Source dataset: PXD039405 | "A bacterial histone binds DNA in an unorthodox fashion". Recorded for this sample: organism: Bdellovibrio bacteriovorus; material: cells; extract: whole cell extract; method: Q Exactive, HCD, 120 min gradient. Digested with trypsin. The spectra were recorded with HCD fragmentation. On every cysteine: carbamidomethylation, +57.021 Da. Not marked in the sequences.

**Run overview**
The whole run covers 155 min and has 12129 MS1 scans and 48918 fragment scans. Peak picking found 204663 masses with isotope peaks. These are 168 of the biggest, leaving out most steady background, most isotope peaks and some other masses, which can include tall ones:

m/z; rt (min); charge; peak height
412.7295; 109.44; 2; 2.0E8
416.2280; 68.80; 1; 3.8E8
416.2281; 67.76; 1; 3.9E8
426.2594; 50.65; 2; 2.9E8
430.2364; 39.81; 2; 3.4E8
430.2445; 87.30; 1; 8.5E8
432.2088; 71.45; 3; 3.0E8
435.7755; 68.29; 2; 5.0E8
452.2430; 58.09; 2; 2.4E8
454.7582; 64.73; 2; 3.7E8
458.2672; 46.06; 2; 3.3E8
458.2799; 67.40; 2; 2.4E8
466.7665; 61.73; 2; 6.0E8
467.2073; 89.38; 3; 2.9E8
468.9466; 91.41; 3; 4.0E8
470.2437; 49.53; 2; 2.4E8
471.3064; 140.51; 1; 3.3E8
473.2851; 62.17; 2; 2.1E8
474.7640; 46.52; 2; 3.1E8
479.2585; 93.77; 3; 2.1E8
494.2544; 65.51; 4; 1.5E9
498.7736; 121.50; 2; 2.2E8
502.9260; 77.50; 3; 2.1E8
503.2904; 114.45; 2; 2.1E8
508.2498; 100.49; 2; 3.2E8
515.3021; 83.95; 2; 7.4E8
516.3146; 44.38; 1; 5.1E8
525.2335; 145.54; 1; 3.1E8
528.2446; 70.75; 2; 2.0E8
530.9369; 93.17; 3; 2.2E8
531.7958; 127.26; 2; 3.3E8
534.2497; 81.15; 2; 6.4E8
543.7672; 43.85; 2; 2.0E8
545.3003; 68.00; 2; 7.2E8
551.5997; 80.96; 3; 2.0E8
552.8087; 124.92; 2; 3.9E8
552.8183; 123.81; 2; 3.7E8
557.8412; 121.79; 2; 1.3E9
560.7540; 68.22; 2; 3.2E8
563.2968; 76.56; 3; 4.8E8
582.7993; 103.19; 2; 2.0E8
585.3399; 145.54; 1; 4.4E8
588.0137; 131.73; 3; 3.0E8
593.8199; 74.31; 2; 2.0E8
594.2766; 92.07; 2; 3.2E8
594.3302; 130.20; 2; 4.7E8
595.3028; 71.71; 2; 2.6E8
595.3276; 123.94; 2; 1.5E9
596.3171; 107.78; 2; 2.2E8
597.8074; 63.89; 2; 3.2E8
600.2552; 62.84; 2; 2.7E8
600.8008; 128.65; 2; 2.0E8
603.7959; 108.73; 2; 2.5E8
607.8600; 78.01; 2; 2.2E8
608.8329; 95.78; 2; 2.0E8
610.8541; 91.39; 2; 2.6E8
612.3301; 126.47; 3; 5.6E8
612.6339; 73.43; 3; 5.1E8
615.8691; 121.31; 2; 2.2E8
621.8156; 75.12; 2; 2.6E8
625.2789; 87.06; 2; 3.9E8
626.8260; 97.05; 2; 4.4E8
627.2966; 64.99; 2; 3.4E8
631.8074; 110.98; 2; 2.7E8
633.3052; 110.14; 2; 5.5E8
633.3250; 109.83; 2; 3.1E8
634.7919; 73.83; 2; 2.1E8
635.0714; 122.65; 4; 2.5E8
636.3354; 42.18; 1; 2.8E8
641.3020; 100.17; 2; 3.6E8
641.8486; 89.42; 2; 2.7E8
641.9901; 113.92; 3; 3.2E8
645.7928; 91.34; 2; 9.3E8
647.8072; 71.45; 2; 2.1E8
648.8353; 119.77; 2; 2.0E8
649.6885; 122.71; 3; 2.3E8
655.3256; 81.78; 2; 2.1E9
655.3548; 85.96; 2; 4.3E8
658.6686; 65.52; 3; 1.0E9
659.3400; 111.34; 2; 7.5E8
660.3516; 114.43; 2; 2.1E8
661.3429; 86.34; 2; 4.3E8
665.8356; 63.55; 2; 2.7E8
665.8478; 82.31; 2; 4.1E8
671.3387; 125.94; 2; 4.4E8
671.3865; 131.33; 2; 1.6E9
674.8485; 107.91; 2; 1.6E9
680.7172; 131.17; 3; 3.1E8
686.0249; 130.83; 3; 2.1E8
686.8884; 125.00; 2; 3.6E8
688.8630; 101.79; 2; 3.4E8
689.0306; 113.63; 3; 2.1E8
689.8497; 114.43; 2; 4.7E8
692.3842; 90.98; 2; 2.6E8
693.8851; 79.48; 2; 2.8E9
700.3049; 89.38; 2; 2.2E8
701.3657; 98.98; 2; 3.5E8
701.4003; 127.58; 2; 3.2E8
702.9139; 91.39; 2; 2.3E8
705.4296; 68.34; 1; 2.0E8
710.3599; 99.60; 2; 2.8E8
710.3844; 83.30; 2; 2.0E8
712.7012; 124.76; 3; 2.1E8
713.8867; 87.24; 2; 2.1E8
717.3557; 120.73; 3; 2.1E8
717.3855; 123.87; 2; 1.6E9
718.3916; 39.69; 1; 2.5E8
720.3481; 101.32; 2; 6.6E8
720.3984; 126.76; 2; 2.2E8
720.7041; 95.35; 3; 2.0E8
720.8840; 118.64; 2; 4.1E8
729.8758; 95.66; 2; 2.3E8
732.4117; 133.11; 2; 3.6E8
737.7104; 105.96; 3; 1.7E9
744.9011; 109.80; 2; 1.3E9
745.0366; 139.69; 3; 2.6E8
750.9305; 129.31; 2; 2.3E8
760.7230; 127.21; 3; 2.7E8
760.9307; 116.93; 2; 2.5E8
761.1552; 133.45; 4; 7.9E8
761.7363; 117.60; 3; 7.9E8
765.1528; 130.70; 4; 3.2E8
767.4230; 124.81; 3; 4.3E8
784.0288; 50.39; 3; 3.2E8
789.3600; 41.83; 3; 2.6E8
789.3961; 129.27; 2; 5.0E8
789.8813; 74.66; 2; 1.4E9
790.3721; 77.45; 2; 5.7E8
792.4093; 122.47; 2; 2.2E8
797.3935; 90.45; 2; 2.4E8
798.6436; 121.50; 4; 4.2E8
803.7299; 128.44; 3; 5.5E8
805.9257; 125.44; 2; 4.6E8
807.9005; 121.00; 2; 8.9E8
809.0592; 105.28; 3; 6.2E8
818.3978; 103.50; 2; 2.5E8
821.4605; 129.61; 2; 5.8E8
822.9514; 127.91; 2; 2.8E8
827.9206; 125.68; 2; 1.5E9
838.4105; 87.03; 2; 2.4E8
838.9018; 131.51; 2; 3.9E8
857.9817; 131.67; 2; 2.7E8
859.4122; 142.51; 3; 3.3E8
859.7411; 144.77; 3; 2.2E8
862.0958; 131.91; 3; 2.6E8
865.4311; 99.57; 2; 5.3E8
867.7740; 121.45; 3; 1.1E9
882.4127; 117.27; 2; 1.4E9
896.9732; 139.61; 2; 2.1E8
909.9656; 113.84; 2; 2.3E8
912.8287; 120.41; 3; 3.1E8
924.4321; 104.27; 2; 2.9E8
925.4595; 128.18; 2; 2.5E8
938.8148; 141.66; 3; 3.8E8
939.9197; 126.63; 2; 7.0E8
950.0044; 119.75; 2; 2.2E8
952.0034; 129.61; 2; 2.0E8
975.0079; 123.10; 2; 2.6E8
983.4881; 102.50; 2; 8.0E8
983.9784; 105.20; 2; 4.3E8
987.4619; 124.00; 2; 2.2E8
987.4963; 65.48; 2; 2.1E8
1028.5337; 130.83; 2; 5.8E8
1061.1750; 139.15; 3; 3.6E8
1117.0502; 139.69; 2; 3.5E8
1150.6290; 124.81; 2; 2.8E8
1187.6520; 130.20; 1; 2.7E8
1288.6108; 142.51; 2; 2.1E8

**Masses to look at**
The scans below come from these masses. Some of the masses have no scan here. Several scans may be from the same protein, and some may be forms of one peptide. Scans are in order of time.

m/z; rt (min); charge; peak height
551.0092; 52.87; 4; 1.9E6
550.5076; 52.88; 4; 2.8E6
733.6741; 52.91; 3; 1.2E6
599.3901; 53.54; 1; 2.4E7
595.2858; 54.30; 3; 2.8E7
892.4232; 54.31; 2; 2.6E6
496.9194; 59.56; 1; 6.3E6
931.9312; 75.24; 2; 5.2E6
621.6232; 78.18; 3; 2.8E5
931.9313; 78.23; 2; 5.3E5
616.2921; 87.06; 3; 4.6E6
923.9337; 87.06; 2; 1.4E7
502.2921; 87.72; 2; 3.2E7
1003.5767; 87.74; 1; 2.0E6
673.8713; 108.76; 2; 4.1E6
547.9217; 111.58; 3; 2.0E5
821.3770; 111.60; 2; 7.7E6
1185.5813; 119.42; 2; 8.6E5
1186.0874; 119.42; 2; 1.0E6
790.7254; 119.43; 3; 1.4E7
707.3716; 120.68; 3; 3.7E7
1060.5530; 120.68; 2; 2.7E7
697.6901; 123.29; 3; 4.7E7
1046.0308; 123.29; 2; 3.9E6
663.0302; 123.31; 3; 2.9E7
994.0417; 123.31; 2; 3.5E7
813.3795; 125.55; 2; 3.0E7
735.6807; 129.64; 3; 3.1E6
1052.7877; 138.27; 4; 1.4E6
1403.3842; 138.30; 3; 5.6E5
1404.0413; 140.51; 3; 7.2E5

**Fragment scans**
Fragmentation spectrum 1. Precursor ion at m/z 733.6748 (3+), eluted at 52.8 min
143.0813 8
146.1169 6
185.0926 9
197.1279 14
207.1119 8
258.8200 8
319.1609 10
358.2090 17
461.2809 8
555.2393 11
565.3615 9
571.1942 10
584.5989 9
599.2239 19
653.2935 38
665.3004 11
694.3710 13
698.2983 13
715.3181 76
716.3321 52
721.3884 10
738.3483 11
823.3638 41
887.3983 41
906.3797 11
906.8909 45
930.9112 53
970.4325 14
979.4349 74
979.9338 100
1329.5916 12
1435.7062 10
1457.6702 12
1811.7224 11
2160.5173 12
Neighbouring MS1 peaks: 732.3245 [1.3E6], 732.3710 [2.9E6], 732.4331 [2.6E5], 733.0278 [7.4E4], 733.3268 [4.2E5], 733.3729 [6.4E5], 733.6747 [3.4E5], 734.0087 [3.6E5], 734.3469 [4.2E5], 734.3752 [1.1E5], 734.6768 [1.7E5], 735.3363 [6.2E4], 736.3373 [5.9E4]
Proposed sequence: AAVPSGASTGAHEACELRDGDK [0.90]
Protein: Enolase (eno, Q6MPQ2)
Marked peaks: 319.1609 = y3+ | 1329.5916 = y11+ | 665.3004 = y11++ | 823.3638 = y15++ | 887.3983 = y17++ | 930.9112 = y18++ | 979.4349 = y19++ | 653.2935 = y19+++ | 143.0813 = b2+ | 970.4325 = y19-H2O++ | 979.9338 = y19++ iso1

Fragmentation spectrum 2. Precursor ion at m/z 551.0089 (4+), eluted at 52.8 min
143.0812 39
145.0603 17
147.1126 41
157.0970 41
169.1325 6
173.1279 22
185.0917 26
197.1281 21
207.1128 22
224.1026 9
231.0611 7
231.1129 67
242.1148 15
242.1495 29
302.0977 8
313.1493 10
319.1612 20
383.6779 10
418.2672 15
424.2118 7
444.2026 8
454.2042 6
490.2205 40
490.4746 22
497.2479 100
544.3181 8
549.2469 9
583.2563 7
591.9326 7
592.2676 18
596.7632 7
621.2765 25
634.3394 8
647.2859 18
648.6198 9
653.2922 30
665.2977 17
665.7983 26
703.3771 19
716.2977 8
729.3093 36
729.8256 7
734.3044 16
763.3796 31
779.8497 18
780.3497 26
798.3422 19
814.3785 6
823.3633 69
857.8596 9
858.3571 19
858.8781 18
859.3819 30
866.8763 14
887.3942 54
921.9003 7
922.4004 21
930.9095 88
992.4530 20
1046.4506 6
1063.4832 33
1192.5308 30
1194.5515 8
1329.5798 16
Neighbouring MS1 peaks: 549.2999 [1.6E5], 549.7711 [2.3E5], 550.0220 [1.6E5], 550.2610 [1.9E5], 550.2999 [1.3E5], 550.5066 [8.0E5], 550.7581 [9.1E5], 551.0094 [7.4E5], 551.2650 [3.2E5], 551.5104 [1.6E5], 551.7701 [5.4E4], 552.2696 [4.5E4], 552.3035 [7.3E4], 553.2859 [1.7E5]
Proposed sequence: AAVPSGASTGAHEACELRDGDK as its M+2 isotope [0.99]
Protein: Enolase (eno, Q6MPQ2)
Marked peaks: 147.1126 = y1+ | 319.1612 = y3+ | 703.3771 = y6+ | 992.4530 = y8+ | 1063.4832 = y9+ | 1192.5308 = y10+ | 596.7632 = y10++ | 1329.5798 = y11+ | 665.2977 = y11++ | 779.8497 = y14++ | 823.3633 = y15++ | 549.2469 = y15+++ | 858.8781 = y16++ | 887.3942 = y17++ | 591.9326 = y17+++ | 930.9095 = y18++ | 653.2922 = y19+++ | 490.2205 = y19++++ | 143.0812 = b2+ | 242.1495 = b3+ | 1046.4506 = y9-NH3+ | 921.9003 = y18-H2O++ | 922.4004 = y18-NH3++ | 145.0603 = internal SG | 157.0970 = internal PS-CO | 169.1325 = internal VP-CO | 185.0917 = internal PS | 197.1281 = internal VP | 224.1026 = internal PSG-H2O | 242.1148 = internal PSG | 313.1493 = internal PSGA | 490.4746 = y19++++ iso1 | 592.2676 = y17+++ iso1 | 665.7983 = y11++ iso1 | 780.3497 = y14++ iso1 | 859.3819 = y16++ iso1

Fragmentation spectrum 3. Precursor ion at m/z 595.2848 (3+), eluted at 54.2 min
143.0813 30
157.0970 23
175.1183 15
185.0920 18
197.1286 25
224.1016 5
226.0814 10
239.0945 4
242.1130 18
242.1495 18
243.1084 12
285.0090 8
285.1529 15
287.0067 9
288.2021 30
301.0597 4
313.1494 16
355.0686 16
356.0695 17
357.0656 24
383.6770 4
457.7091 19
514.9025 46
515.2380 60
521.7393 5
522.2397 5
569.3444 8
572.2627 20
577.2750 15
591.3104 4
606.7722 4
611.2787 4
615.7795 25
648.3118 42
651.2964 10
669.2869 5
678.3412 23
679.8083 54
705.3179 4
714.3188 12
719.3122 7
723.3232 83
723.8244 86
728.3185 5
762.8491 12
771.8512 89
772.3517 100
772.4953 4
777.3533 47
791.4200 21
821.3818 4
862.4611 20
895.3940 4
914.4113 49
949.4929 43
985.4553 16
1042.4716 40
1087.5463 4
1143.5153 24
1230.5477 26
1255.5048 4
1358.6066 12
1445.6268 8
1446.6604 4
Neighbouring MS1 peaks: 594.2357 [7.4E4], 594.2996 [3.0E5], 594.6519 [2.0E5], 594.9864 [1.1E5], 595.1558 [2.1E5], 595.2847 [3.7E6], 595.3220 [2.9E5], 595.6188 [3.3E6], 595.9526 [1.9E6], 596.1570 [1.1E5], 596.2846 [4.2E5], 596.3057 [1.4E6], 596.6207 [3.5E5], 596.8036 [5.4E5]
Against scan 1, the neutral mass is about 415.17 Da lighter. The peaks in common include that scan's b2+. Shifted by that mass, divided by the ion's charge: that scan's y11+ to 914.4113 (y7+ here), y11++ to 457.7091 (y7++ here), y15++ to 615.7795 (y11++ here), y17++ to 679.8083 (y13++ here), y18++ to 723.3232 (y14++ here).
Proposed sequence: AAVPSGASTGAHEACELR [0.99]
Protein: Enolase (eno, Q6MPQ2)
Marked peaks: 175.1183 = y1+ | 288.2021 = y2+ | 577.2750 = y4+ | 648.3118 = y5+ | 777.3533 = y6+ | 914.4113 = y7+ | 457.7091 = y7++ | 985.4553 = y8+ | 1042.4716 = y9+ | 521.7393 = y9++ | 1143.5153 = y10+ | 572.2627 = y10++ | 1230.5477 = y11+ | 615.7795 = y11++ | 651.2964 = y12++ | 1358.6066 = y13+ | 679.8083 = y13++ | 1445.6268 = y14+ | 723.3232 = y14++ | 771.8512 = y15++ | 514.9025 = y15+++ | 821.3818 = y16++ | 143.0813 = b2+ | 242.1495 = b3+ | 606.7722 = y11-H2O++ | 714.3188 = y14-H2O++ | 762.8491 = y15-H2O++ | 157.0970 = internal PS-CO | 185.0920 = internal PS | 197.1286 = internal VP | 224.1016 = internal PSG-H2O | 242.1130 = internal PSG | 313.1494 = internal PSGA | 515.2380 = y15+++ iso1 | 522.2397 = y9++ iso1 | 723.8244 = y14++ iso1 | 772.3517 = y15++ iso1

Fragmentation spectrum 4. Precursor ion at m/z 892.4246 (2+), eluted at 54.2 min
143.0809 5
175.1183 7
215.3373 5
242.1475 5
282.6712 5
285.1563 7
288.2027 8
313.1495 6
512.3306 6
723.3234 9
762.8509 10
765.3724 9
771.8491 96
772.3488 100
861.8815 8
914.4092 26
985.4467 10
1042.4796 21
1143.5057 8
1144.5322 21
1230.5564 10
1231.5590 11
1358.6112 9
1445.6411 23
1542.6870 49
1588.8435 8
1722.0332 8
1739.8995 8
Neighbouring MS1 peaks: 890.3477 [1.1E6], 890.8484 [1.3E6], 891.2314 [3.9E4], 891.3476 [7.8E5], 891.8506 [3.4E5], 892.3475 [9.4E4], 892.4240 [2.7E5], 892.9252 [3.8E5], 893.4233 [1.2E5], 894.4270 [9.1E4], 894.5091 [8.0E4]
Same neutral mass as scan 3, in a different charge state and at about the same time. Shared peaks include scan 3's y8+, y9+, y10+, y11+, y13+, y14+, y14++ and y15++.
Proposed sequence: AAVPSGASTGAHEACELR [0.99]
Protein: Enolase (eno, Q6MPQ2)
Marked peaks: 175.1183 = y1+ | 288.2027 = y2+ | 914.4092 = y7+ | 985.4467 = y8+ | 1042.4796 = y9+ | 1143.5057 = y10+ | 1230.5564 = y11+ | 1358.6112 = y13+ | 1445.6411 = y14+ | 723.3234 = y14++ | 1542.6870 = y15+ | 771.8491 = y15++ | 143.0809 = b2+ | 242.1475 = b3+ | 762.8509 = y15-H2O++ | 313.1495 = internal PSGA | 772.3488 = y15++ iso1 | 1231.5590 = y11+ iso1

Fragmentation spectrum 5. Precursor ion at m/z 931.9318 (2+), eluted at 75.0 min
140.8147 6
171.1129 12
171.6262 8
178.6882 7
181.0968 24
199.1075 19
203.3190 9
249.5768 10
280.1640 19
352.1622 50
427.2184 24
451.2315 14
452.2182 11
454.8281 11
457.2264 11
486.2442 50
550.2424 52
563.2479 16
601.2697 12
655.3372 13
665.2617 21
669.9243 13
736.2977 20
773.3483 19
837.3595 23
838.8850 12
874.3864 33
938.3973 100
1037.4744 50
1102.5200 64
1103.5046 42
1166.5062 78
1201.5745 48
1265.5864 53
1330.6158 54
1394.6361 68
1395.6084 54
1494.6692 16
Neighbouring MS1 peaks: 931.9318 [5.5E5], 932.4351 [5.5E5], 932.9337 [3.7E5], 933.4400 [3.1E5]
Proposed sequence: GNPTVEVEVTTADGNM[Oxidation]GR [0.99]
Protein: Enolase (eno, Q6MPQ2)
Marked peaks: 550.2424 = y5+ | 665.2617 = y6+ | 736.2977 = y7+ | 837.3595 = y8+ | 938.3973 = y9+ | 1037.4744 = y10+ | 1166.5062 = y11+ | 1265.5864 = y12+ | 1394.6361 = y13+ | 486.2442 = y5-CH4SO+ | 601.2697 = y6-CH4SO+ | 1102.5200 = y11-CH4SO+ | 352.1622 = b4-H2O+ | 451.2315 = b5-H2O+ | 452.2182 = b5-NH3+ | 171.1129 = internal PT-CO | 181.0968 = internal PT-H2O | 199.1075 = internal PT | 427.2184 = internal PTVE | 655.3372 = internal PTVEVE

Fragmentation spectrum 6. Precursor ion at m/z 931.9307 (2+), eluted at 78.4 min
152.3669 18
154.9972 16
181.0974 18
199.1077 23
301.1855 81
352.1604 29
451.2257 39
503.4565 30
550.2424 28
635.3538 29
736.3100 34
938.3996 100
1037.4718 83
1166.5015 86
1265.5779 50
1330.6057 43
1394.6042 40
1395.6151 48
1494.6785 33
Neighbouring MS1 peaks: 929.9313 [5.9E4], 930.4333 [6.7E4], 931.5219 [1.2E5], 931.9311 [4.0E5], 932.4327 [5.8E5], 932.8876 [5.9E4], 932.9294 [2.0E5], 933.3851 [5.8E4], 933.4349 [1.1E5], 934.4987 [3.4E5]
Same precursor as scan 5, but 3 min later. The peaks in common include that scan's y5+, y7+, y9+, y10+, y11+ and y12+.
Proposed sequence: GNPTVEVEVTTADGNM[Oxidation]GR [0.90]
Protein: Enolase (eno, Q6MPQ2)
Marked peaks: 550.2424 = y5+ | 736.3100 = y7+ | 938.3996 = y9+ | 1037.4718 = y10+ | 1166.5015 = y11+ | 1265.5779 = y12+ | 1394.6042 = y13+ | 352.1604 = b4-H2O+ | 451.2257 = b5-H2O+ | 181.0974 = internal PT-H2O | 199.1077 = internal PT | 1395.6151 = y13+ iso1

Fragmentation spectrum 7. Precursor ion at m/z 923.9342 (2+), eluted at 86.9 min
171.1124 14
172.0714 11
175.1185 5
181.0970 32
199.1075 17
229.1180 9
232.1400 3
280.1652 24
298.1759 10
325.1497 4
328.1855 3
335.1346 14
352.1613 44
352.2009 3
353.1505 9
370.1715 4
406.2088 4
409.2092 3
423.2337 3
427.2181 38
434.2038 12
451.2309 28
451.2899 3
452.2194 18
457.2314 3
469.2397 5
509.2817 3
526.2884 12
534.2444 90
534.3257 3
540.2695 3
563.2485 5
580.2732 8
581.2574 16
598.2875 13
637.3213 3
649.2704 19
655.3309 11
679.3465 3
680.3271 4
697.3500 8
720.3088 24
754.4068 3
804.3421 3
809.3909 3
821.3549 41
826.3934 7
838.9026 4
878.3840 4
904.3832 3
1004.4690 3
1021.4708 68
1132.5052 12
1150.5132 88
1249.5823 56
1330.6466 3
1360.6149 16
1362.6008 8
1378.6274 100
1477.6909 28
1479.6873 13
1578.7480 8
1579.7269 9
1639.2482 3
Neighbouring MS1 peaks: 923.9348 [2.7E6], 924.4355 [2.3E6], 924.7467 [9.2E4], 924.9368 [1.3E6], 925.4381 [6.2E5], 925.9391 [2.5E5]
Relative to scan 6, the neutral mass is about 15.99 Da lighter. Moved by the same mass: scan 6's y5+ to 534.2444, y7+ to 720.3088, y10+ to 1021.4708, y11+ to 1150.5132, y12+ to 1249.5823.
Proposed sequence: GNPTVEVEVTTADGNMGR [0.99]
Protein: Enolase (eno, Q6MPQ2)
Marked peaks: 175.1185 = y1+ | 232.1400 = y2+ | 534.2444 = y5+ | 649.2704 = y6+ | 720.3088 = y7+ | 821.3549 = y8+ | 1021.4708 = y10+ | 1150.5132 = y11+ | 1249.5823 = y12+ | 1378.6274 = y13+ | 1477.6909 = y14+ | 1578.7480 = y15+ | 172.0714 = b2+ | 370.1715 = b4+ | 469.2397 = b5+ | 598.2875 = b6+ | 697.3500 = b7+ | 826.3934 = b8+ | 1132.5052 = y11-H2O+ | 1360.6149 = y13-H2O+ | 352.1613 = b4-H2O+ | 451.2309 = b5-H2O+ | 580.2732 = b6-H2O+ | 581.2574 = b6-NH3+ | 679.3465 = b7-H2O+ | 680.3271 = b7-NH3+ | 171.1124 = internal PT-CO | 181.0970 = internal PT-H2O | 199.1075 = internal PT | 229.1180 = internal VE | 280.1652 = internal PTV-H2O | 298.1759 = internal PTV | 328.1855 = internal VEV | 427.2181 = internal PTVE | 457.2314 = internal VEVE | 526.2884 = internal PTVEV | 655.3309 = internal PTVEVE

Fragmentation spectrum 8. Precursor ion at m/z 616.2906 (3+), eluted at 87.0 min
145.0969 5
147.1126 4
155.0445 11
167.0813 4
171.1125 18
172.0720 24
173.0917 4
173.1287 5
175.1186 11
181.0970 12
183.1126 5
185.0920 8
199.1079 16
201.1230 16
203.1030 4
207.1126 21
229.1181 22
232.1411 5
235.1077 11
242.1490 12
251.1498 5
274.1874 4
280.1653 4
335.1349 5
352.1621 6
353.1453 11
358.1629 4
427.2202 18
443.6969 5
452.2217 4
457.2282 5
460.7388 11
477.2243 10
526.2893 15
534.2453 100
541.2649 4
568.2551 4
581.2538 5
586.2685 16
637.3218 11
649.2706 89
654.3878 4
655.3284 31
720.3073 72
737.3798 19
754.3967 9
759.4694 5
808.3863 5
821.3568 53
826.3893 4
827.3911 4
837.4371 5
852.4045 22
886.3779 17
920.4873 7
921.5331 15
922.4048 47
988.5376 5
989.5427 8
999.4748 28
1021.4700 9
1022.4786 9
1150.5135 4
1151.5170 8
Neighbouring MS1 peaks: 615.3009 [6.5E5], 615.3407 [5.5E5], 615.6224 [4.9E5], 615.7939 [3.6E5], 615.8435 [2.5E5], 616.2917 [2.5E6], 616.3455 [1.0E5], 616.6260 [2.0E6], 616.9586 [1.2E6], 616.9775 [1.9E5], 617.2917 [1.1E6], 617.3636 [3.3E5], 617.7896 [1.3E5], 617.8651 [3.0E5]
The same neutral mass as scan 7, at another charge and at about the same time. Shared peaks include scan 7's y1+, y2+, y5+, y6+, y7+, y8+, y10+ and y11+.
Proposed sequence: GNPTVEVEVTTADGNMGR [0.99]
Protein: Enolase (eno, Q6MPQ2)
Marked peaks: 175.1186 = y1+ | 232.1411 = y2+ | 477.2243 = y4+ | 534.2453 = y5+ | 649.2706 = y6+ | 720.3073 = y7+ | 821.3568 = y8+ | 922.4048 = y9+ | 1021.4700 = y10+ | 1150.5135 = y11+ | 172.0720 = b2+ | 826.3893 = b8+ | 155.0445 = b2-NH3+ | 352.1621 = b4-H2O+ | 353.1453 = b4-NH3+ | 581.2538 = b6-NH3+ | 808.3863 = b8-H2O+ | 145.0969 = internal TA-CO | 171.1125 = internal PT-CO | 173.0917 = internal TA | 173.1287 = internal TV-CO | 181.0970 = internal PT-H2O | 183.1126 = internal TV-H2O | 185.0920 = internal TT-H2O | 199.1079 = internal PT | 201.1230 = internal TV | 203.1030 = internal TT | 229.1181 = internal VE | 358.1629 = internal EVE | 427.2202 = internal PTVE | 457.2282 = internal VEVE | 526.2893 = internal PTVEV | 655.3284 = internal PTVEVE | 827.3911 = b8+ iso1 | 1022.4786 = y10+ iso1

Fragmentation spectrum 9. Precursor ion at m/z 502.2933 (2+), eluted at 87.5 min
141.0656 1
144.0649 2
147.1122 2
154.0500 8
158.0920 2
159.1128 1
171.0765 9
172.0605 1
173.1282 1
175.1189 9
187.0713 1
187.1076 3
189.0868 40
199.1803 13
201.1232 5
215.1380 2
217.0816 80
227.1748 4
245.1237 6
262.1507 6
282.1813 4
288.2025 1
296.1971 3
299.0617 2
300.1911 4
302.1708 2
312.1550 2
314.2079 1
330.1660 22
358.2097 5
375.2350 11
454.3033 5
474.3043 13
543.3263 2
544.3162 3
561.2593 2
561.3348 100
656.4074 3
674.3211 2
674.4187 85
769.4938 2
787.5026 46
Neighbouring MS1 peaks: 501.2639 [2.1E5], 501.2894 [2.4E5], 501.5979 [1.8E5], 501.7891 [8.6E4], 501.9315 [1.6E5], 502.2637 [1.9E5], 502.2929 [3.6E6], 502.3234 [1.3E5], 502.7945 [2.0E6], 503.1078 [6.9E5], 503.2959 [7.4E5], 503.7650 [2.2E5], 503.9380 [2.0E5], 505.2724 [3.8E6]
Proposed sequence: SEIISVISR [0.99]
Protein: Enolase (eno, Q6MPQ2)
Marked peaks: 175.1189 = y1+ | 262.1507 = y2+ | 375.2350 = y3+ | 474.3043 = y4+ | 561.3348 = y5+ | 674.4187 = y6+ | 787.5026 = y7+ | 217.0816 = b2+ | 330.1660 = b3+ | 158.0920 = y1-NH3+ | 245.1237 = y2-NH3+ | 358.2097 = y3-NH3+ | 543.3263 = y5-H2O+ | 656.4074 = y6-H2O+ | 769.4938 = y7-H2O+ | 312.1550 = b3-H2O+ | 189.0868 = a2+ | 302.1708 = a3+ | 159.1128 = internal SV-CO | 173.1282 = internal IS-CO | 187.1076 = internal SV | 199.1803 = internal II-CO | 201.1232 = internal IS | 227.1748 = internal II | 282.1813 = internal ISV-H2O | 296.1971 = internal IIS-H2O | 300.1911 = internal ISV | 314.2079 = internal IIS

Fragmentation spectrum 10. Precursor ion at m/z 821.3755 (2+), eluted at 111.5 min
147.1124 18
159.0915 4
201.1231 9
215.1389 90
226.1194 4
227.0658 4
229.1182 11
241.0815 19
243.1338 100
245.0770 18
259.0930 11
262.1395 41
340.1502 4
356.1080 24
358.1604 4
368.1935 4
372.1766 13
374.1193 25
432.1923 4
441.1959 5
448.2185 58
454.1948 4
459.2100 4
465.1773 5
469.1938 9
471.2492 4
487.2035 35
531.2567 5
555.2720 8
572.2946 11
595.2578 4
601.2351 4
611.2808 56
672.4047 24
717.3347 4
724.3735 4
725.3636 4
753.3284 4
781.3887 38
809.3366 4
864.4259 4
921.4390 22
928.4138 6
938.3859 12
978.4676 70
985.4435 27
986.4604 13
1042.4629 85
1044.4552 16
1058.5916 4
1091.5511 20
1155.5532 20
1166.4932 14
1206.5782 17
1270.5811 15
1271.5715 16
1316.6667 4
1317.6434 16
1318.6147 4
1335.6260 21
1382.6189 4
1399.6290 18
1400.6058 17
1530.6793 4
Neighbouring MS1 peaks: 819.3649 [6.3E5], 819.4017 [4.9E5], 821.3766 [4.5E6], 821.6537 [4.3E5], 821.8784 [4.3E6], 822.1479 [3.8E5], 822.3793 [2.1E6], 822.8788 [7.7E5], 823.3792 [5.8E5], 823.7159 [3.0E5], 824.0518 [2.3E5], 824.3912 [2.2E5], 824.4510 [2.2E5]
Proposed sequence: IEEDLGGM[Oxidation]GLYWDK [0.99]
Protein: Enolase (eno, Q6MPQ2)
Marked peaks: 147.1124 = y1+ | 262.1395 = y2+ | 448.2185 = y3+ | 611.2808 = y4+ | 724.3735 = y5+ | 781.3887 = y6+ | 928.4138 = y7+ | 985.4435 = y8+ | 1042.4629 = y9+ | 1155.5532 = y10+ | 1270.5811 = y11+ | 1399.6290 = y12+ | 243.1338 = b2+ | 372.1766 = b3+ | 487.2035 = b4+ | 864.4259 = y7-CH4SO+ | 978.4676 = y9-CH4SO+ | 1091.5511 = y10-CH4SO+ | 1206.5782 = y11-CH4SO+ | 1335.6260 = y12-CH4SO+ | 469.1938 = b4-H2O+ | 215.1389 = a2+ | 459.2100 = a4+ | 201.1231 = internal DL-CO | 227.0658 = internal ED-H2O | 229.1182 = internal DL | 241.0815 = internal EE-H2O | 245.0770 = internal ED | 259.0930 = internal EE | 340.1502 = internal EDL-H2O | 356.1080 = internal EED-H2O | 358.1604 = internal EDL | 374.1193 = internal EED | 465.1773 = internal YWD | 159.0915 = immonium W

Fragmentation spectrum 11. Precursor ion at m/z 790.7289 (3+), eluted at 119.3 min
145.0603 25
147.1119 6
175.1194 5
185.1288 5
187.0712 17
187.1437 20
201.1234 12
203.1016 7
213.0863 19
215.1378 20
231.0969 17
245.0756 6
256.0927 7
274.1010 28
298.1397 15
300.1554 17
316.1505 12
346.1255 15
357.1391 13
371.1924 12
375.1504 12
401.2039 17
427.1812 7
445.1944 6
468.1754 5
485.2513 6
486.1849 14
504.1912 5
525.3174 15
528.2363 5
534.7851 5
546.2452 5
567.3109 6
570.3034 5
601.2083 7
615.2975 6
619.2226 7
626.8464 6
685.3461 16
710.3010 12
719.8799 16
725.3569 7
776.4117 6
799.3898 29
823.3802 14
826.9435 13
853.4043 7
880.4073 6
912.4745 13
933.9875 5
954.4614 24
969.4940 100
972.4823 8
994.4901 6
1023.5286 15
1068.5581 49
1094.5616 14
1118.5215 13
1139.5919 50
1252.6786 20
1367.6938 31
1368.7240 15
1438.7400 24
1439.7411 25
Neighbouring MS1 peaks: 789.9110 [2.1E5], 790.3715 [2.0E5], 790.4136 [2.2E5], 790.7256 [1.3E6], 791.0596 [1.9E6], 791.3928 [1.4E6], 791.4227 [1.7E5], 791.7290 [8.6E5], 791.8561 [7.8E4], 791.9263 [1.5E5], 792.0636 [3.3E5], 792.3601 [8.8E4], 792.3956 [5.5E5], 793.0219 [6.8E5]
Proposed sequence: SGETEDVTIADLAVGLNCHQIK [0.99]
Protein: Enolase (eno, Q6MPQ2)
Marked peaks: 147.1119 = y1+ | 525.3174 = y4+ | 685.3461 = y5+ | 799.3898 = y6+ | 912.4745 = y7+ | 969.4940 = y8+ | 485.2513 = y8++ | 1068.5581 = y9+ | 534.7851 = y9++ | 1139.5919 = y10+ | 570.3034 = y10++ | 1252.6786 = y11+ | 626.8464 = y11++ | 1367.6938 = y12+ | 1438.7400 = y13+ | 719.8799 = y13++ | 776.4117 = y14++ | 826.9435 = y15++ | 933.9875 = y17++ | 145.0603 = b2+ | 274.1010 = b3+ | 375.1504 = b4+ | 504.1912 = b5+ | 619.2226 = b6+ | 256.0927 = b3-H2O+ | 357.1391 = b4-H2O+ | 486.1849 = b5-H2O+ | 601.2083 = b6-H2O+ | 185.1288 = internal IA | 187.0712 = internal GE | 187.1437 = internal TI-CO | 201.1234 = internal VT | 203.1016 = internal ET-CO | 213.0863 = internal ET-H2O | 215.1378 = internal TI | 231.0969 = internal ET | 245.0756 = internal ED | 298.1397 = internal DVT-H2O | 300.1554 = internal IAD | 316.1505 = internal DVT | 346.1255 = internal TED | 371.1924 = internal ADLA | 401.2039 = internal TIAD | 445.1944 = internal TEDV | 1439.7411 = y13+ iso1

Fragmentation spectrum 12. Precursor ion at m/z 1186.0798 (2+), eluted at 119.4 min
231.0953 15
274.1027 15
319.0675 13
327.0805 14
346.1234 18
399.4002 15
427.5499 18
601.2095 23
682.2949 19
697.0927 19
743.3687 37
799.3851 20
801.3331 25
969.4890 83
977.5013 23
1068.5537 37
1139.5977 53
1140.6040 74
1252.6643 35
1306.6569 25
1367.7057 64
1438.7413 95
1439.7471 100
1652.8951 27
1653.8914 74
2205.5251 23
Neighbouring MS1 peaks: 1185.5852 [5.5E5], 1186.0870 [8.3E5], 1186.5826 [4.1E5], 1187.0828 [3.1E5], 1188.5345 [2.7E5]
Proposed sequence: SGETEDVTIADLAVGLNCHQIK as its M+1 isotope [0.90]
Protein: Enolase (eno, Q6MPQ2)
Marked peaks: 799.3851 = y6+ | 969.4890 = y8+ | 1068.5537 = y9+ | 1139.5977 = y10+ | 1367.7057 = y12+ | 1438.7413 = y13+ | 274.1027 = b3+ | 601.2095 = b6-H2O+ | 231.0953 = internal ET | 346.1234 = internal TED | 1140.6040 = y10+ iso1 | 1439.7471 = y13+ iso1

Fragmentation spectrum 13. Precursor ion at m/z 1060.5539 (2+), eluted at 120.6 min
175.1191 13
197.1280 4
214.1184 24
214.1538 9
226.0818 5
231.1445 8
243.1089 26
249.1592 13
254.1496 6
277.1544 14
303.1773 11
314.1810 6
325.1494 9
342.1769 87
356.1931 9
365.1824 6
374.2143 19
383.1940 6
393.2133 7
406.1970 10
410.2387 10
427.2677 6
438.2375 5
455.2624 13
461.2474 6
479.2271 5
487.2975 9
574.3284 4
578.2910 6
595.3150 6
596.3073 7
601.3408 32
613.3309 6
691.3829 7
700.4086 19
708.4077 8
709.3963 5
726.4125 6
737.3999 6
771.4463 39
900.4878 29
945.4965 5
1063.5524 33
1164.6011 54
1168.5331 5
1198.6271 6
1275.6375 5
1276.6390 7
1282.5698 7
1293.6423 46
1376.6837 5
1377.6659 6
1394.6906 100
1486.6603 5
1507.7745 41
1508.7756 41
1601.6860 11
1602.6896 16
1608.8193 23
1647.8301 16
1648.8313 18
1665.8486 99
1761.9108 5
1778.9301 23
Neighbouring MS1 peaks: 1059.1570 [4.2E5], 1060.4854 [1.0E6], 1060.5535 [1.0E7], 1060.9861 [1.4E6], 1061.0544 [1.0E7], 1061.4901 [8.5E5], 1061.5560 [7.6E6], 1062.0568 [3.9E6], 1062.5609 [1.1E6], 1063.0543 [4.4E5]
Proposed sequence: VNQIGTLTETYEAVNLAQR [0.99]
Protein: Enolase (eno, Q6MPQ2)
Marked peaks: 175.1191 = y1+ | 303.1773 = y2+ | 374.2143 = y3+ | 487.2975 = y4+ | 601.3408 = y5+ | 700.4086 = y6+ | 771.4463 = y7+ | 900.4878 = y8+ | 1063.5524 = y9+ | 1164.6011 = y10+ | 1293.6423 = y11+ | 1394.6906 = y12+ | 1507.7745 = y13+ | 1608.8193 = y14+ | 1665.8486 = y15+ | 1778.9301 = y16+ | 214.1184 = b2+ | 342.1769 = b3+ | 455.2624 = b4+ | 613.3309 = b6+ | 726.4125 = b7+ | 1275.6375 = y11-H2O+ | 1376.6837 = y12-H2O+ | 1377.6659 = y12-NH3+ | 1647.8301 = y15-H2O+ | 1761.9108 = y16-NH3+ | 325.1494 = b3-NH3+ | 438.2375 = b4-NH3+ | 595.3150 = b6-H2O+ | 596.3073 = b6-NH3+ | 708.4077 = b7-H2O+ | 314.1810 = a3+ | 427.2677 = a4+ | 243.1089 = internal NQ | 356.1931 = internal NQI | 1276.6390 = y11-H2O+ iso1 | 1508.7756 = y13+ iso1 | 1648.8313 = y15-H2O+ iso1

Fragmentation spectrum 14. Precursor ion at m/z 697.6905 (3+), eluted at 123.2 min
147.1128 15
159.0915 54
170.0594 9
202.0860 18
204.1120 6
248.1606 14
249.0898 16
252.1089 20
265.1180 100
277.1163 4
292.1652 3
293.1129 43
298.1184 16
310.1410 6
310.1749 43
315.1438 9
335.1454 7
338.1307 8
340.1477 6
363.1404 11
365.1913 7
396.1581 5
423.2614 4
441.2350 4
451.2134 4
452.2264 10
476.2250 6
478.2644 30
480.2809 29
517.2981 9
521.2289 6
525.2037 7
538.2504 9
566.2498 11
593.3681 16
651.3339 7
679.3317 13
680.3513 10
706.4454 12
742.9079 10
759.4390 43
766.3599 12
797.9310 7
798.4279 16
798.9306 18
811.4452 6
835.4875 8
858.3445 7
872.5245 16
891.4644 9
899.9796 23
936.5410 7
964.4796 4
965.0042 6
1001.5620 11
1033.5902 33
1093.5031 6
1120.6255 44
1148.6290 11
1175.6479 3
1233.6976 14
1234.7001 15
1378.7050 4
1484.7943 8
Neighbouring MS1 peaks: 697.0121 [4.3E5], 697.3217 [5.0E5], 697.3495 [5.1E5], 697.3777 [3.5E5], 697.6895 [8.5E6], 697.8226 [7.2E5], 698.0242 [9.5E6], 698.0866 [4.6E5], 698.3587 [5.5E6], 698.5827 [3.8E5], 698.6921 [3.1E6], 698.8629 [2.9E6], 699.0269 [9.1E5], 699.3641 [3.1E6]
Proposed sequence: YEWQGGHISPTELLGIYK [0.99]
Protein: Enolase (eno, Q6MPQ2)
Marked peaks: 147.1128 = y1+ | 310.1749 = y2+ | 423.2614 = y3+ | 480.2809 = y4+ | 593.3681 = y5+ | 706.4454 = y6+ | 835.4875 = y7+ | 936.5410 = y8+ | 1033.5902 = y9+ | 517.2981 = y9++ | 1120.6255 = y10+ | 1233.6976 = y11+ | 1484.7943 = y14+ | 742.9079 = y14++ | 899.9796 = y16++ | 293.1129 = b2+ | 858.3445 = b7+ | 292.1652 = y2-H2O+ | 797.9310 = y15-H2O++ | 798.4279 = y15-NH3++ | 891.4644 = y16-NH3++ | 521.2289 = b9-NH3++ | 265.1180 = a2+ | 252.1089 = internal GGH | 315.1438 = internal WQ | 365.1913 = internal GGHI | 441.2350 = internal PTEL | 159.0915 = immonium W | 798.9306 = y15-NH3++ iso1 | 1234.7001 = y11+ iso1

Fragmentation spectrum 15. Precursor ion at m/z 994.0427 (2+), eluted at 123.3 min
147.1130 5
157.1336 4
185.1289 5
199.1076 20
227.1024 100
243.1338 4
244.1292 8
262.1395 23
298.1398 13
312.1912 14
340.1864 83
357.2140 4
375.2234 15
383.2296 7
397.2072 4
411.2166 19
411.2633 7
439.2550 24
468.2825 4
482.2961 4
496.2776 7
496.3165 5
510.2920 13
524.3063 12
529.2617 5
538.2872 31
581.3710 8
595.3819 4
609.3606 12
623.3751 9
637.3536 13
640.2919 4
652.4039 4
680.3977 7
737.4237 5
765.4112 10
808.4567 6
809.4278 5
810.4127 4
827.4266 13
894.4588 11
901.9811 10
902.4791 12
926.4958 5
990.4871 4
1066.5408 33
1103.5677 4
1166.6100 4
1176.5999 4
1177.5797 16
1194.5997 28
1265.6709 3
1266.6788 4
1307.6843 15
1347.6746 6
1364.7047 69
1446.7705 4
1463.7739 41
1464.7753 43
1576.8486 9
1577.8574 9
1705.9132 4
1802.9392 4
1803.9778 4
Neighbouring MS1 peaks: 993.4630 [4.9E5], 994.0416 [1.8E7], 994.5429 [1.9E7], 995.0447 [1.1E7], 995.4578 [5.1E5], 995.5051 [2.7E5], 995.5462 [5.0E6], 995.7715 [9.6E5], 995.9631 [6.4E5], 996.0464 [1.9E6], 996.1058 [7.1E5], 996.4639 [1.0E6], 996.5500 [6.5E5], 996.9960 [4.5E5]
Proposed sequence: IAPEIVGLQATEQVYIDK [0.99]
Protein: Enolase (eno, Q6MPQ2)
Marked peaks: 147.1130 = y1+ | 262.1395 = y2+ | 375.2234 = y3+ | 538.2872 = y4+ | 637.3536 = y5+ | 765.4112 = y6+ | 894.4588 = y7+ | 1066.5408 = y9+ | 1194.5997 = y10+ | 1307.6843 = y11+ | 1364.7047 = y12+ | 1463.7739 = y13+ | 1576.8486 = y14+ | 1705.9132 = y15+ | 1802.9392 = y16+ | 901.9811 = y16++ | 185.1289 = b2+ | 524.3063 = b5+ | 623.3751 = b6+ | 680.3977 = b7+ | 244.1292 = y2-H2O+ | 357.2140 = y3-H2O+ | 1176.5999 = y10-H2O+ | 1177.5797 = y10-NH3+ | 1347.6746 = y12-NH3+ | 157.1336 = a2+ | 496.3165 = a5+ | 595.3819 = a6+ | 652.4039 = a7+ | 199.1076 = internal PE-CO | 227.1024 = internal PE | 243.1338 = internal EI | 298.1398 = internal APE | 340.1864 = internal PEI | 439.2550 = internal PEIV | 496.2776 = internal PEIVG | 609.3606 = internal PEIVGL | 902.4791 = y16++ iso1 | 1464.7753 = y13+ iso1 | 1577.8574 = y14+ iso1

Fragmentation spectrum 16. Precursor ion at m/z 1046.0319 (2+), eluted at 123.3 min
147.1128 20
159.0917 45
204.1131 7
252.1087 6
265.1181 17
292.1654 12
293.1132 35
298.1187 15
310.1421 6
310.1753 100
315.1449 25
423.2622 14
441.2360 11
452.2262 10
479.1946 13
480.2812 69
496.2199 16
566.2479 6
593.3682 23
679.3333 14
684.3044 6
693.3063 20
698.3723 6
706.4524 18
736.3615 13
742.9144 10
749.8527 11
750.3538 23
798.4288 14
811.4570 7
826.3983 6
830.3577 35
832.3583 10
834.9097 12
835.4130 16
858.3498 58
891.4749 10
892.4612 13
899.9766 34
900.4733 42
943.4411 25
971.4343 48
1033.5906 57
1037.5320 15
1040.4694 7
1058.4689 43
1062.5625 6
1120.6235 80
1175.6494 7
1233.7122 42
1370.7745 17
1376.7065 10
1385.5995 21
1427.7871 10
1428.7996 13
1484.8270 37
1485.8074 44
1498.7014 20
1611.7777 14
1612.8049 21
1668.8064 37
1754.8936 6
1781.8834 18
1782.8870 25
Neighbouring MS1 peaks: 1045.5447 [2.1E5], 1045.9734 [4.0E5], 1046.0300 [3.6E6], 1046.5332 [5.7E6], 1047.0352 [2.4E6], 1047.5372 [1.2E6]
Same neutral mass as scan 14, in a different charge state and at about the same time. Recurring here: scan 14's y4+, y5+, y6+, y9+, y10+, y11+, y14++ and y16++.
Proposed sequence: YEWQGGHISPTELLGIYK [0.99]
Protein: Enolase (eno, Q6MPQ2)
Marked peaks: 147.1128 = y1+ | 310.1753 = y2+ | 423.2622 = y3+ | 480.2812 = y4+ | 593.3682 = y5+ | 706.4524 = y6+ | 1033.5906 = y9+ | 1120.6235 = y10+ | 1233.7122 = y11+ | 1370.7745 = y12+ | 1427.7871 = y13+ | 1484.8270 = y14+ | 742.9144 = y14++ | 899.9766 = y16++ | 293.1132 = b2+ | 479.1946 = b3+ | 858.3498 = b7+ | 971.4343 = b8+ | 1058.4689 = b9+ | 1385.5995 = b12+ | 693.3063 = b12++ | 1498.7014 = b13+ | 749.8527 = b13++ | 1611.7777 = b14+ | 1668.8064 = b15+ | 834.9097 = b15++ | 1781.8834 = b16+ | 292.1654 = y2-H2O+ | 798.4288 = y15-NH3++ | 891.4749 = y16-NH3++ | 1040.4694 = b9-H2O+ | 684.3044 = b12-H2O++ | 826.3983 = b15-NH3++ | 265.1181 = a2+ | 830.3577 = a7+ | 943.4411 = a8+ | 1037.5320 = prec-NH3++ | 252.1087 = internal GGH | 315.1449 = internal WQ | 441.2360 = internal PTEL | 159.0917 = immonium W | 835.4130 = b15++ iso1 | 900.4733 = y16++ iso1 | 1428.7996 = y13+ iso1 | 1782.8870 = b16+ iso1

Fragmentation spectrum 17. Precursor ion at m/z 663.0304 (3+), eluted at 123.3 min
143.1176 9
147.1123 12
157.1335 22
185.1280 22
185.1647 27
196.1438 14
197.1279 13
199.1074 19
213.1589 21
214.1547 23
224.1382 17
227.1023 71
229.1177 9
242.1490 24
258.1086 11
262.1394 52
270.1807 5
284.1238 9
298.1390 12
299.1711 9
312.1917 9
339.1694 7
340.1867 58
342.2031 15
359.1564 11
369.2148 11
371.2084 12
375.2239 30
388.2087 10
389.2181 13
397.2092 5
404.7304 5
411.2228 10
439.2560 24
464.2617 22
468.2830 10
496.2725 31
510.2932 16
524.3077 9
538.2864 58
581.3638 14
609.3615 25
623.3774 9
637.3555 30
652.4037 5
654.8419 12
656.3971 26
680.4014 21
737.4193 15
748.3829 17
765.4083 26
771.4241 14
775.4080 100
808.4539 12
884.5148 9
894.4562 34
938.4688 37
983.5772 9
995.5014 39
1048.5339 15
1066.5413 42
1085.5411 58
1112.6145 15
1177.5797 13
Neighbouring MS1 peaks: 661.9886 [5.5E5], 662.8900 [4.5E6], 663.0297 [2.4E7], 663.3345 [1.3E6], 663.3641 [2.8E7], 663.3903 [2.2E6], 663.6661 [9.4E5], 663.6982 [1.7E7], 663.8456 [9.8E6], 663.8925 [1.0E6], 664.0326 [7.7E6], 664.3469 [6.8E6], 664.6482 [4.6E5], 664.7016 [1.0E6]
Same neutral mass as scan 15, in a different charge state and at about the same time. Shared peaks include that scan's y1+, y2+, y3+, y4+, y5+, y6+, y7+ and y9+.
Proposed sequence: IAPEIVGLQATEQVYIDK [0.99]
Protein: Enolase (eno, Q6MPQ2)
Marked peaks: 147.1123 = y1+ | 262.1394 = y2+ | 375.2239 = y3+ | 538.2864 = y4+ | 637.3555 = y5+ | 765.4083 = y6+ | 894.4562 = y7+ | 995.5014 = y8+ | 1066.5413 = y9+ | 185.1280 = b2+ | 411.2228 = b4+ | 524.3077 = b5+ | 623.3774 = b6+ | 680.4014 = b7+ | 748.3829 = y6-NH3+ | 1048.5339 = y9-H2O+ | 1177.5797 = y10-NH3+ | 157.1335 = a2+ | 652.4037 = a7+ | 270.1807 = internal IVG | 298.1390 = internal APE | 299.1711 = internal GLQ | 340.1867 = internal PEI | 342.2031 = internal EIV | 359.1564 = internal TEQ | 439.2560 = internal PEIV | 496.2725 = internal PEIVG | 609.3615 = internal PEIVGL
Probable second peptide in the scan: QLFYPVDFAAR (2+), giving 242.1490 = b2+ | 389.2181 = b3+ | 464.2617 = y4+ | 775.4080 = y7+ | 938.4688 = y8+ | 1085.5411 = y9+

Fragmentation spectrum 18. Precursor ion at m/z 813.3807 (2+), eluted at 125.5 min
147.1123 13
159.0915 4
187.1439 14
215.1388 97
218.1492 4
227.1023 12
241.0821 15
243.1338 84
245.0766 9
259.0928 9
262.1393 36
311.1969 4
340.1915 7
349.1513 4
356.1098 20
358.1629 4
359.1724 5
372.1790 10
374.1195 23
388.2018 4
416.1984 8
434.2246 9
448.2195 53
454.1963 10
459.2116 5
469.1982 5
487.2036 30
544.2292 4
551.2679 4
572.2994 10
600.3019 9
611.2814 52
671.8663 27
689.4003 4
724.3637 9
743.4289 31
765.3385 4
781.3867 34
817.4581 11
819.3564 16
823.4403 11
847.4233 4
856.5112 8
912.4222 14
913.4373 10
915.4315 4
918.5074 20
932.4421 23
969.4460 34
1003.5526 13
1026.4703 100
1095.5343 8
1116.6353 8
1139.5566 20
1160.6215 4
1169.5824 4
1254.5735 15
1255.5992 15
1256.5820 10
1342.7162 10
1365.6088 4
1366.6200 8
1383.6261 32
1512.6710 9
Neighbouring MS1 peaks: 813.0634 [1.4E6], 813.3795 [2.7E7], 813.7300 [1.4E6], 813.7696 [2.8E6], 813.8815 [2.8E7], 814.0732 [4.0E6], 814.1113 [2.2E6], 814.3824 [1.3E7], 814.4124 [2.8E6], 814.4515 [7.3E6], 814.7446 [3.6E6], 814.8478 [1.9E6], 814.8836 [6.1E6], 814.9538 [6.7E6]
Relative to scan 10, this peptide measures about 15.99 Da lighter. Recurring here: scan 10's b3+, b4+, y1+, y2+, y3+, y4+, y5+ and y6+. Shifted by that mass: that scan's y7+ to 912.4222, y8+ to 969.4460, y9+ to 1026.4703, y10+ to 1139.5566, y11+ to 1254.5735.
Proposed sequence: IEEDLGGMGLYWDK [0.99]
Protein: Enolase (eno, Q6MPQ2)
Marked peaks: 147.1123 = y1+ | 262.1393 = y2+ | 448.2195 = y3+ | 611.2814 = y4+ | 724.3637 = y5+ | 781.3867 = y6+ | 912.4222 = y7+ | 969.4460 = y8+ | 1026.4703 = y9+ | 1139.5566 = y10+ | 1254.5735 = y11+ | 1383.6261 = y12+ | 1512.6710 = y13+ | 243.1338 = b2+ | 372.1790 = b3+ | 487.2036 = b4+ | 1365.6088 = y12-H2O+ | 469.1982 = b4-H2O+ | 215.1388 = a2+ | 459.2116 = a4+ | 241.0821 = internal EE-H2O | 245.0766 = internal ED | 259.0928 = internal EE | 356.1098 = internal EED-H2O | 358.1629 = internal EDL | 359.1724 = internal LGGM | 374.1195 = internal EED | 159.0915 = immonium W

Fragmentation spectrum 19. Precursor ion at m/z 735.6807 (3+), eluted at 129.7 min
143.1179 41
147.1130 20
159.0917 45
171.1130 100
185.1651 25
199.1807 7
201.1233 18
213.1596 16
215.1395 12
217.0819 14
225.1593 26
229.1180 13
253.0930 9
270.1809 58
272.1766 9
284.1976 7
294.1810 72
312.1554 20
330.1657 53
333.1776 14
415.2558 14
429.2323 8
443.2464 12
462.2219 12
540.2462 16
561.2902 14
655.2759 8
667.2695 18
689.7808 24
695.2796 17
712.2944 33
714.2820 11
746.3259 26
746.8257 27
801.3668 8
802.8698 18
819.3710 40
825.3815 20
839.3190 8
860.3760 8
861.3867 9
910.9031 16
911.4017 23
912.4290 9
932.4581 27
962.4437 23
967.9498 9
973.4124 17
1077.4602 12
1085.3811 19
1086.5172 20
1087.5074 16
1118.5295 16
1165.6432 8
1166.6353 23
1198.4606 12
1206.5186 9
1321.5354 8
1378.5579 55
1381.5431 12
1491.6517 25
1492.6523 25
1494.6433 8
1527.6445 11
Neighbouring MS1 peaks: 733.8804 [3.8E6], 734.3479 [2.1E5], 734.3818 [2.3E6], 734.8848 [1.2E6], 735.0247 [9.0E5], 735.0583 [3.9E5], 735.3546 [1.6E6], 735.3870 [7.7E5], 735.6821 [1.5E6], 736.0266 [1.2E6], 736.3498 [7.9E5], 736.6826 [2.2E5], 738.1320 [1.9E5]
Proposed sequence: no reliable match
Seems to contain ions of: VAVLTDILGDEDHLGDMDFK (3+), giving 147.1130 = y1+ | 171.1130 = b2+ | 270.1809 = b3+ | 294.1810 = y2+ | 540.2462 = y4+ | 655.2759 = y5+ | 712.2944 = y6+ | 825.3815 = y7+ | 962.4437 = y8+ | 1077.4602 = y9+ | 1321.5354 = y11+ | 1378.5579 = y12+ | 1491.6517 = y13+

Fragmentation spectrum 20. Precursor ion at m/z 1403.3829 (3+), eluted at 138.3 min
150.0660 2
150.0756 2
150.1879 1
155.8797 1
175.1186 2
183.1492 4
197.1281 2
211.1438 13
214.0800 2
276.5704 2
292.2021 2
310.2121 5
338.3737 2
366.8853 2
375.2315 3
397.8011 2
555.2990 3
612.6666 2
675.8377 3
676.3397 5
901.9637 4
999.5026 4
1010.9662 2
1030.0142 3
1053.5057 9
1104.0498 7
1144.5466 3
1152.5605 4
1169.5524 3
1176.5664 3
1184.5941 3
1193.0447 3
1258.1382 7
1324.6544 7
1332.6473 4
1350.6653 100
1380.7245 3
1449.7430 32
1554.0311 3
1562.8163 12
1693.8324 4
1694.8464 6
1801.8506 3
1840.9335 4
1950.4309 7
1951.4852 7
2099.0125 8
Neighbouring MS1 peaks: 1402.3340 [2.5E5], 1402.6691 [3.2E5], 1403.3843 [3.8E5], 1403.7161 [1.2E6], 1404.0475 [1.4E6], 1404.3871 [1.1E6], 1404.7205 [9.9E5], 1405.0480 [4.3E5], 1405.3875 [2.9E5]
Proposed sequence: LPVPLMNVLNGGAHANNGLDIQEFMIVPTVNNSYAESLR [0.90]
Protein: Enolase (eno, Q6MPQ2)
Marked peaks: 175.1186 = y1+ | 375.2315 = y3+ | 1053.5057 = y9+ | 1152.5605 = y10+ | 1350.6653 = y12+ | 675.8377 = y12++ | 1449.7430 = y13+ | 1562.8163 = y14+ | 1693.8324 = y15+ | 1840.9335 = y16+ | 211.1438 = b2+ | 310.2121 = b3+ | 999.5026 = b20++ | 1184.5941 = b23++ | 1258.1382 = b24++ | 1332.6473 = y12-H2O+ | 292.2021 = b3-H2O+ | 1694.8464 = b17-H2O+ | 183.1492 = a2+ | 197.1281 = internal PV | 555.2990 = internal PLMNV | 676.3397 = y12++ iso1

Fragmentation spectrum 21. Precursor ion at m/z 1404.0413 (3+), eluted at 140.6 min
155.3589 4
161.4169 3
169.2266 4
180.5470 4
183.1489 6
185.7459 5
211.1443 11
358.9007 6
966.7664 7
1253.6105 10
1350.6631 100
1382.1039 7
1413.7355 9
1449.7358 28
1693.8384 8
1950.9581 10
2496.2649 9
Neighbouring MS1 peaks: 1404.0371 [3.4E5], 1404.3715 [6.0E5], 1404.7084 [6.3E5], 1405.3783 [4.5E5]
Proposed sequence: LPVPLMNVLNGGAHANN[Deamidated]GLDIQEFMIVPTVNNSYAESLR as its M+1 isotope [0.25]; alternatively LPVPLMNVLN[Deamidated]GGAHANNGLDIQEFMIVPTVNNSYAESLR as its M+1 isotope [0.25]; alternatively LPVPLMN[Deamidated]VLNGGAHANNGLDIQEFMIVPTVNNSYAESLR as its M+1 isotope [0.05]
Protein: Enolase (eno, Q6MPQ2), if the peptide is right
Marked peaks under the best match: 1253.6105 = y11+ | 1350.6631 = y12+ | 1449.7358 = y13+ | 2496.2649 = y22+ | 211.1443 = b2+ | 183.1489 = a2+

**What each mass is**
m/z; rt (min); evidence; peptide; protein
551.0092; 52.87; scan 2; AAVPSGASTGAHEACELRDGDK as its M+2 isotope; eno
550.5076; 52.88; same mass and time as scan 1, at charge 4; AAVPSGASTGAHEACELRDGDK; eno
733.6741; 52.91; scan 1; AAVPSGASTGAHEACELRDGDK; eno
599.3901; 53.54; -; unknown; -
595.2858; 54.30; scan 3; AAVPSGASTGAHEACELR; eno
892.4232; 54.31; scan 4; AAVPSGASTGAHEACELR; eno
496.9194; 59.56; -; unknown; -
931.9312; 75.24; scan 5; GNPTVEVEVTTADGNM[Oxidation]GR; eno
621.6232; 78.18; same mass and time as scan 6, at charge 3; GNPTVEVEVTTADGNM[Oxidation]GR; eno
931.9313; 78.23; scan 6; GNPTVEVEVTTADGNM[Oxidation]GR; eno
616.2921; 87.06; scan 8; GNPTVEVEVTTADGNMGR; eno
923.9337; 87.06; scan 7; GNPTVEVEVTTADGNMGR; eno
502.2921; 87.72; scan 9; SEIISVISR; eno
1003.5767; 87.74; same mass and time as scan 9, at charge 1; SEIISVISR; eno
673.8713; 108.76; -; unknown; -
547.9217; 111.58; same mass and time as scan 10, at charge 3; IEEDLGGM[Oxidation]GLYWDK; eno
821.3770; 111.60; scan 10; IEEDLGGM[Oxidation]GLYWDK; eno
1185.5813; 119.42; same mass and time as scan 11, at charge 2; SGETEDVTIADLAVGLNCHQIK; eno
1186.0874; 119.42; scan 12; SGETEDVTIADLAVGLNCHQIK as its M+1 isotope; eno
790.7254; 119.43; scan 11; SGETEDVTIADLAVGLNCHQIK; eno
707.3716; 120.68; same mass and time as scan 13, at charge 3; VNQIGTLTETYEAVNLAQR; eno
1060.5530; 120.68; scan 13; VNQIGTLTETYEAVNLAQR; eno
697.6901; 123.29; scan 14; YEWQGGHISPTELLGIYK; eno
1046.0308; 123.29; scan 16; YEWQGGHISPTELLGIYK; eno
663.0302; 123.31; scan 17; IAPEIVGLQATEQVYIDK; eno
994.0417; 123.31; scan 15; IAPEIVGLQATEQVYIDK; eno
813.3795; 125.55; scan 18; IEEDLGGMGLYWDK; eno
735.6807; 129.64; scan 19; unknown; -
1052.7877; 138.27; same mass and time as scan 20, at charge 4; LPVPLMNVLNGGAHANNGLDIQEFMIVPTVNNSYAESLR; eno
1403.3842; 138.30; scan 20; LPVPLMNVLNGGAHANNGLDIQEFMIVPTVNNSYAESLR; eno
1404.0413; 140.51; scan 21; LPVPLMNVLNGGAHANN[Deamidated]GLDIQEFMIVPTVNNSYAESLR as its M+1 isotope (only a guess); eno, if the peptide is right

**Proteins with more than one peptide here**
- Scans 1, 2, 3, 4, 5, 6, 7, 8, 9, 10, 11, 12, 13, 14, 15, 16, 17, 18 and 20: 10 peptides of Enolase (eno, Q6MPQ2). These scans cover residues 2-10, 17-56, 75-92, 142-180, 254-271, 336-354, 365-386 and 405-418 of its 422 residues. Scan 21 may belong here too.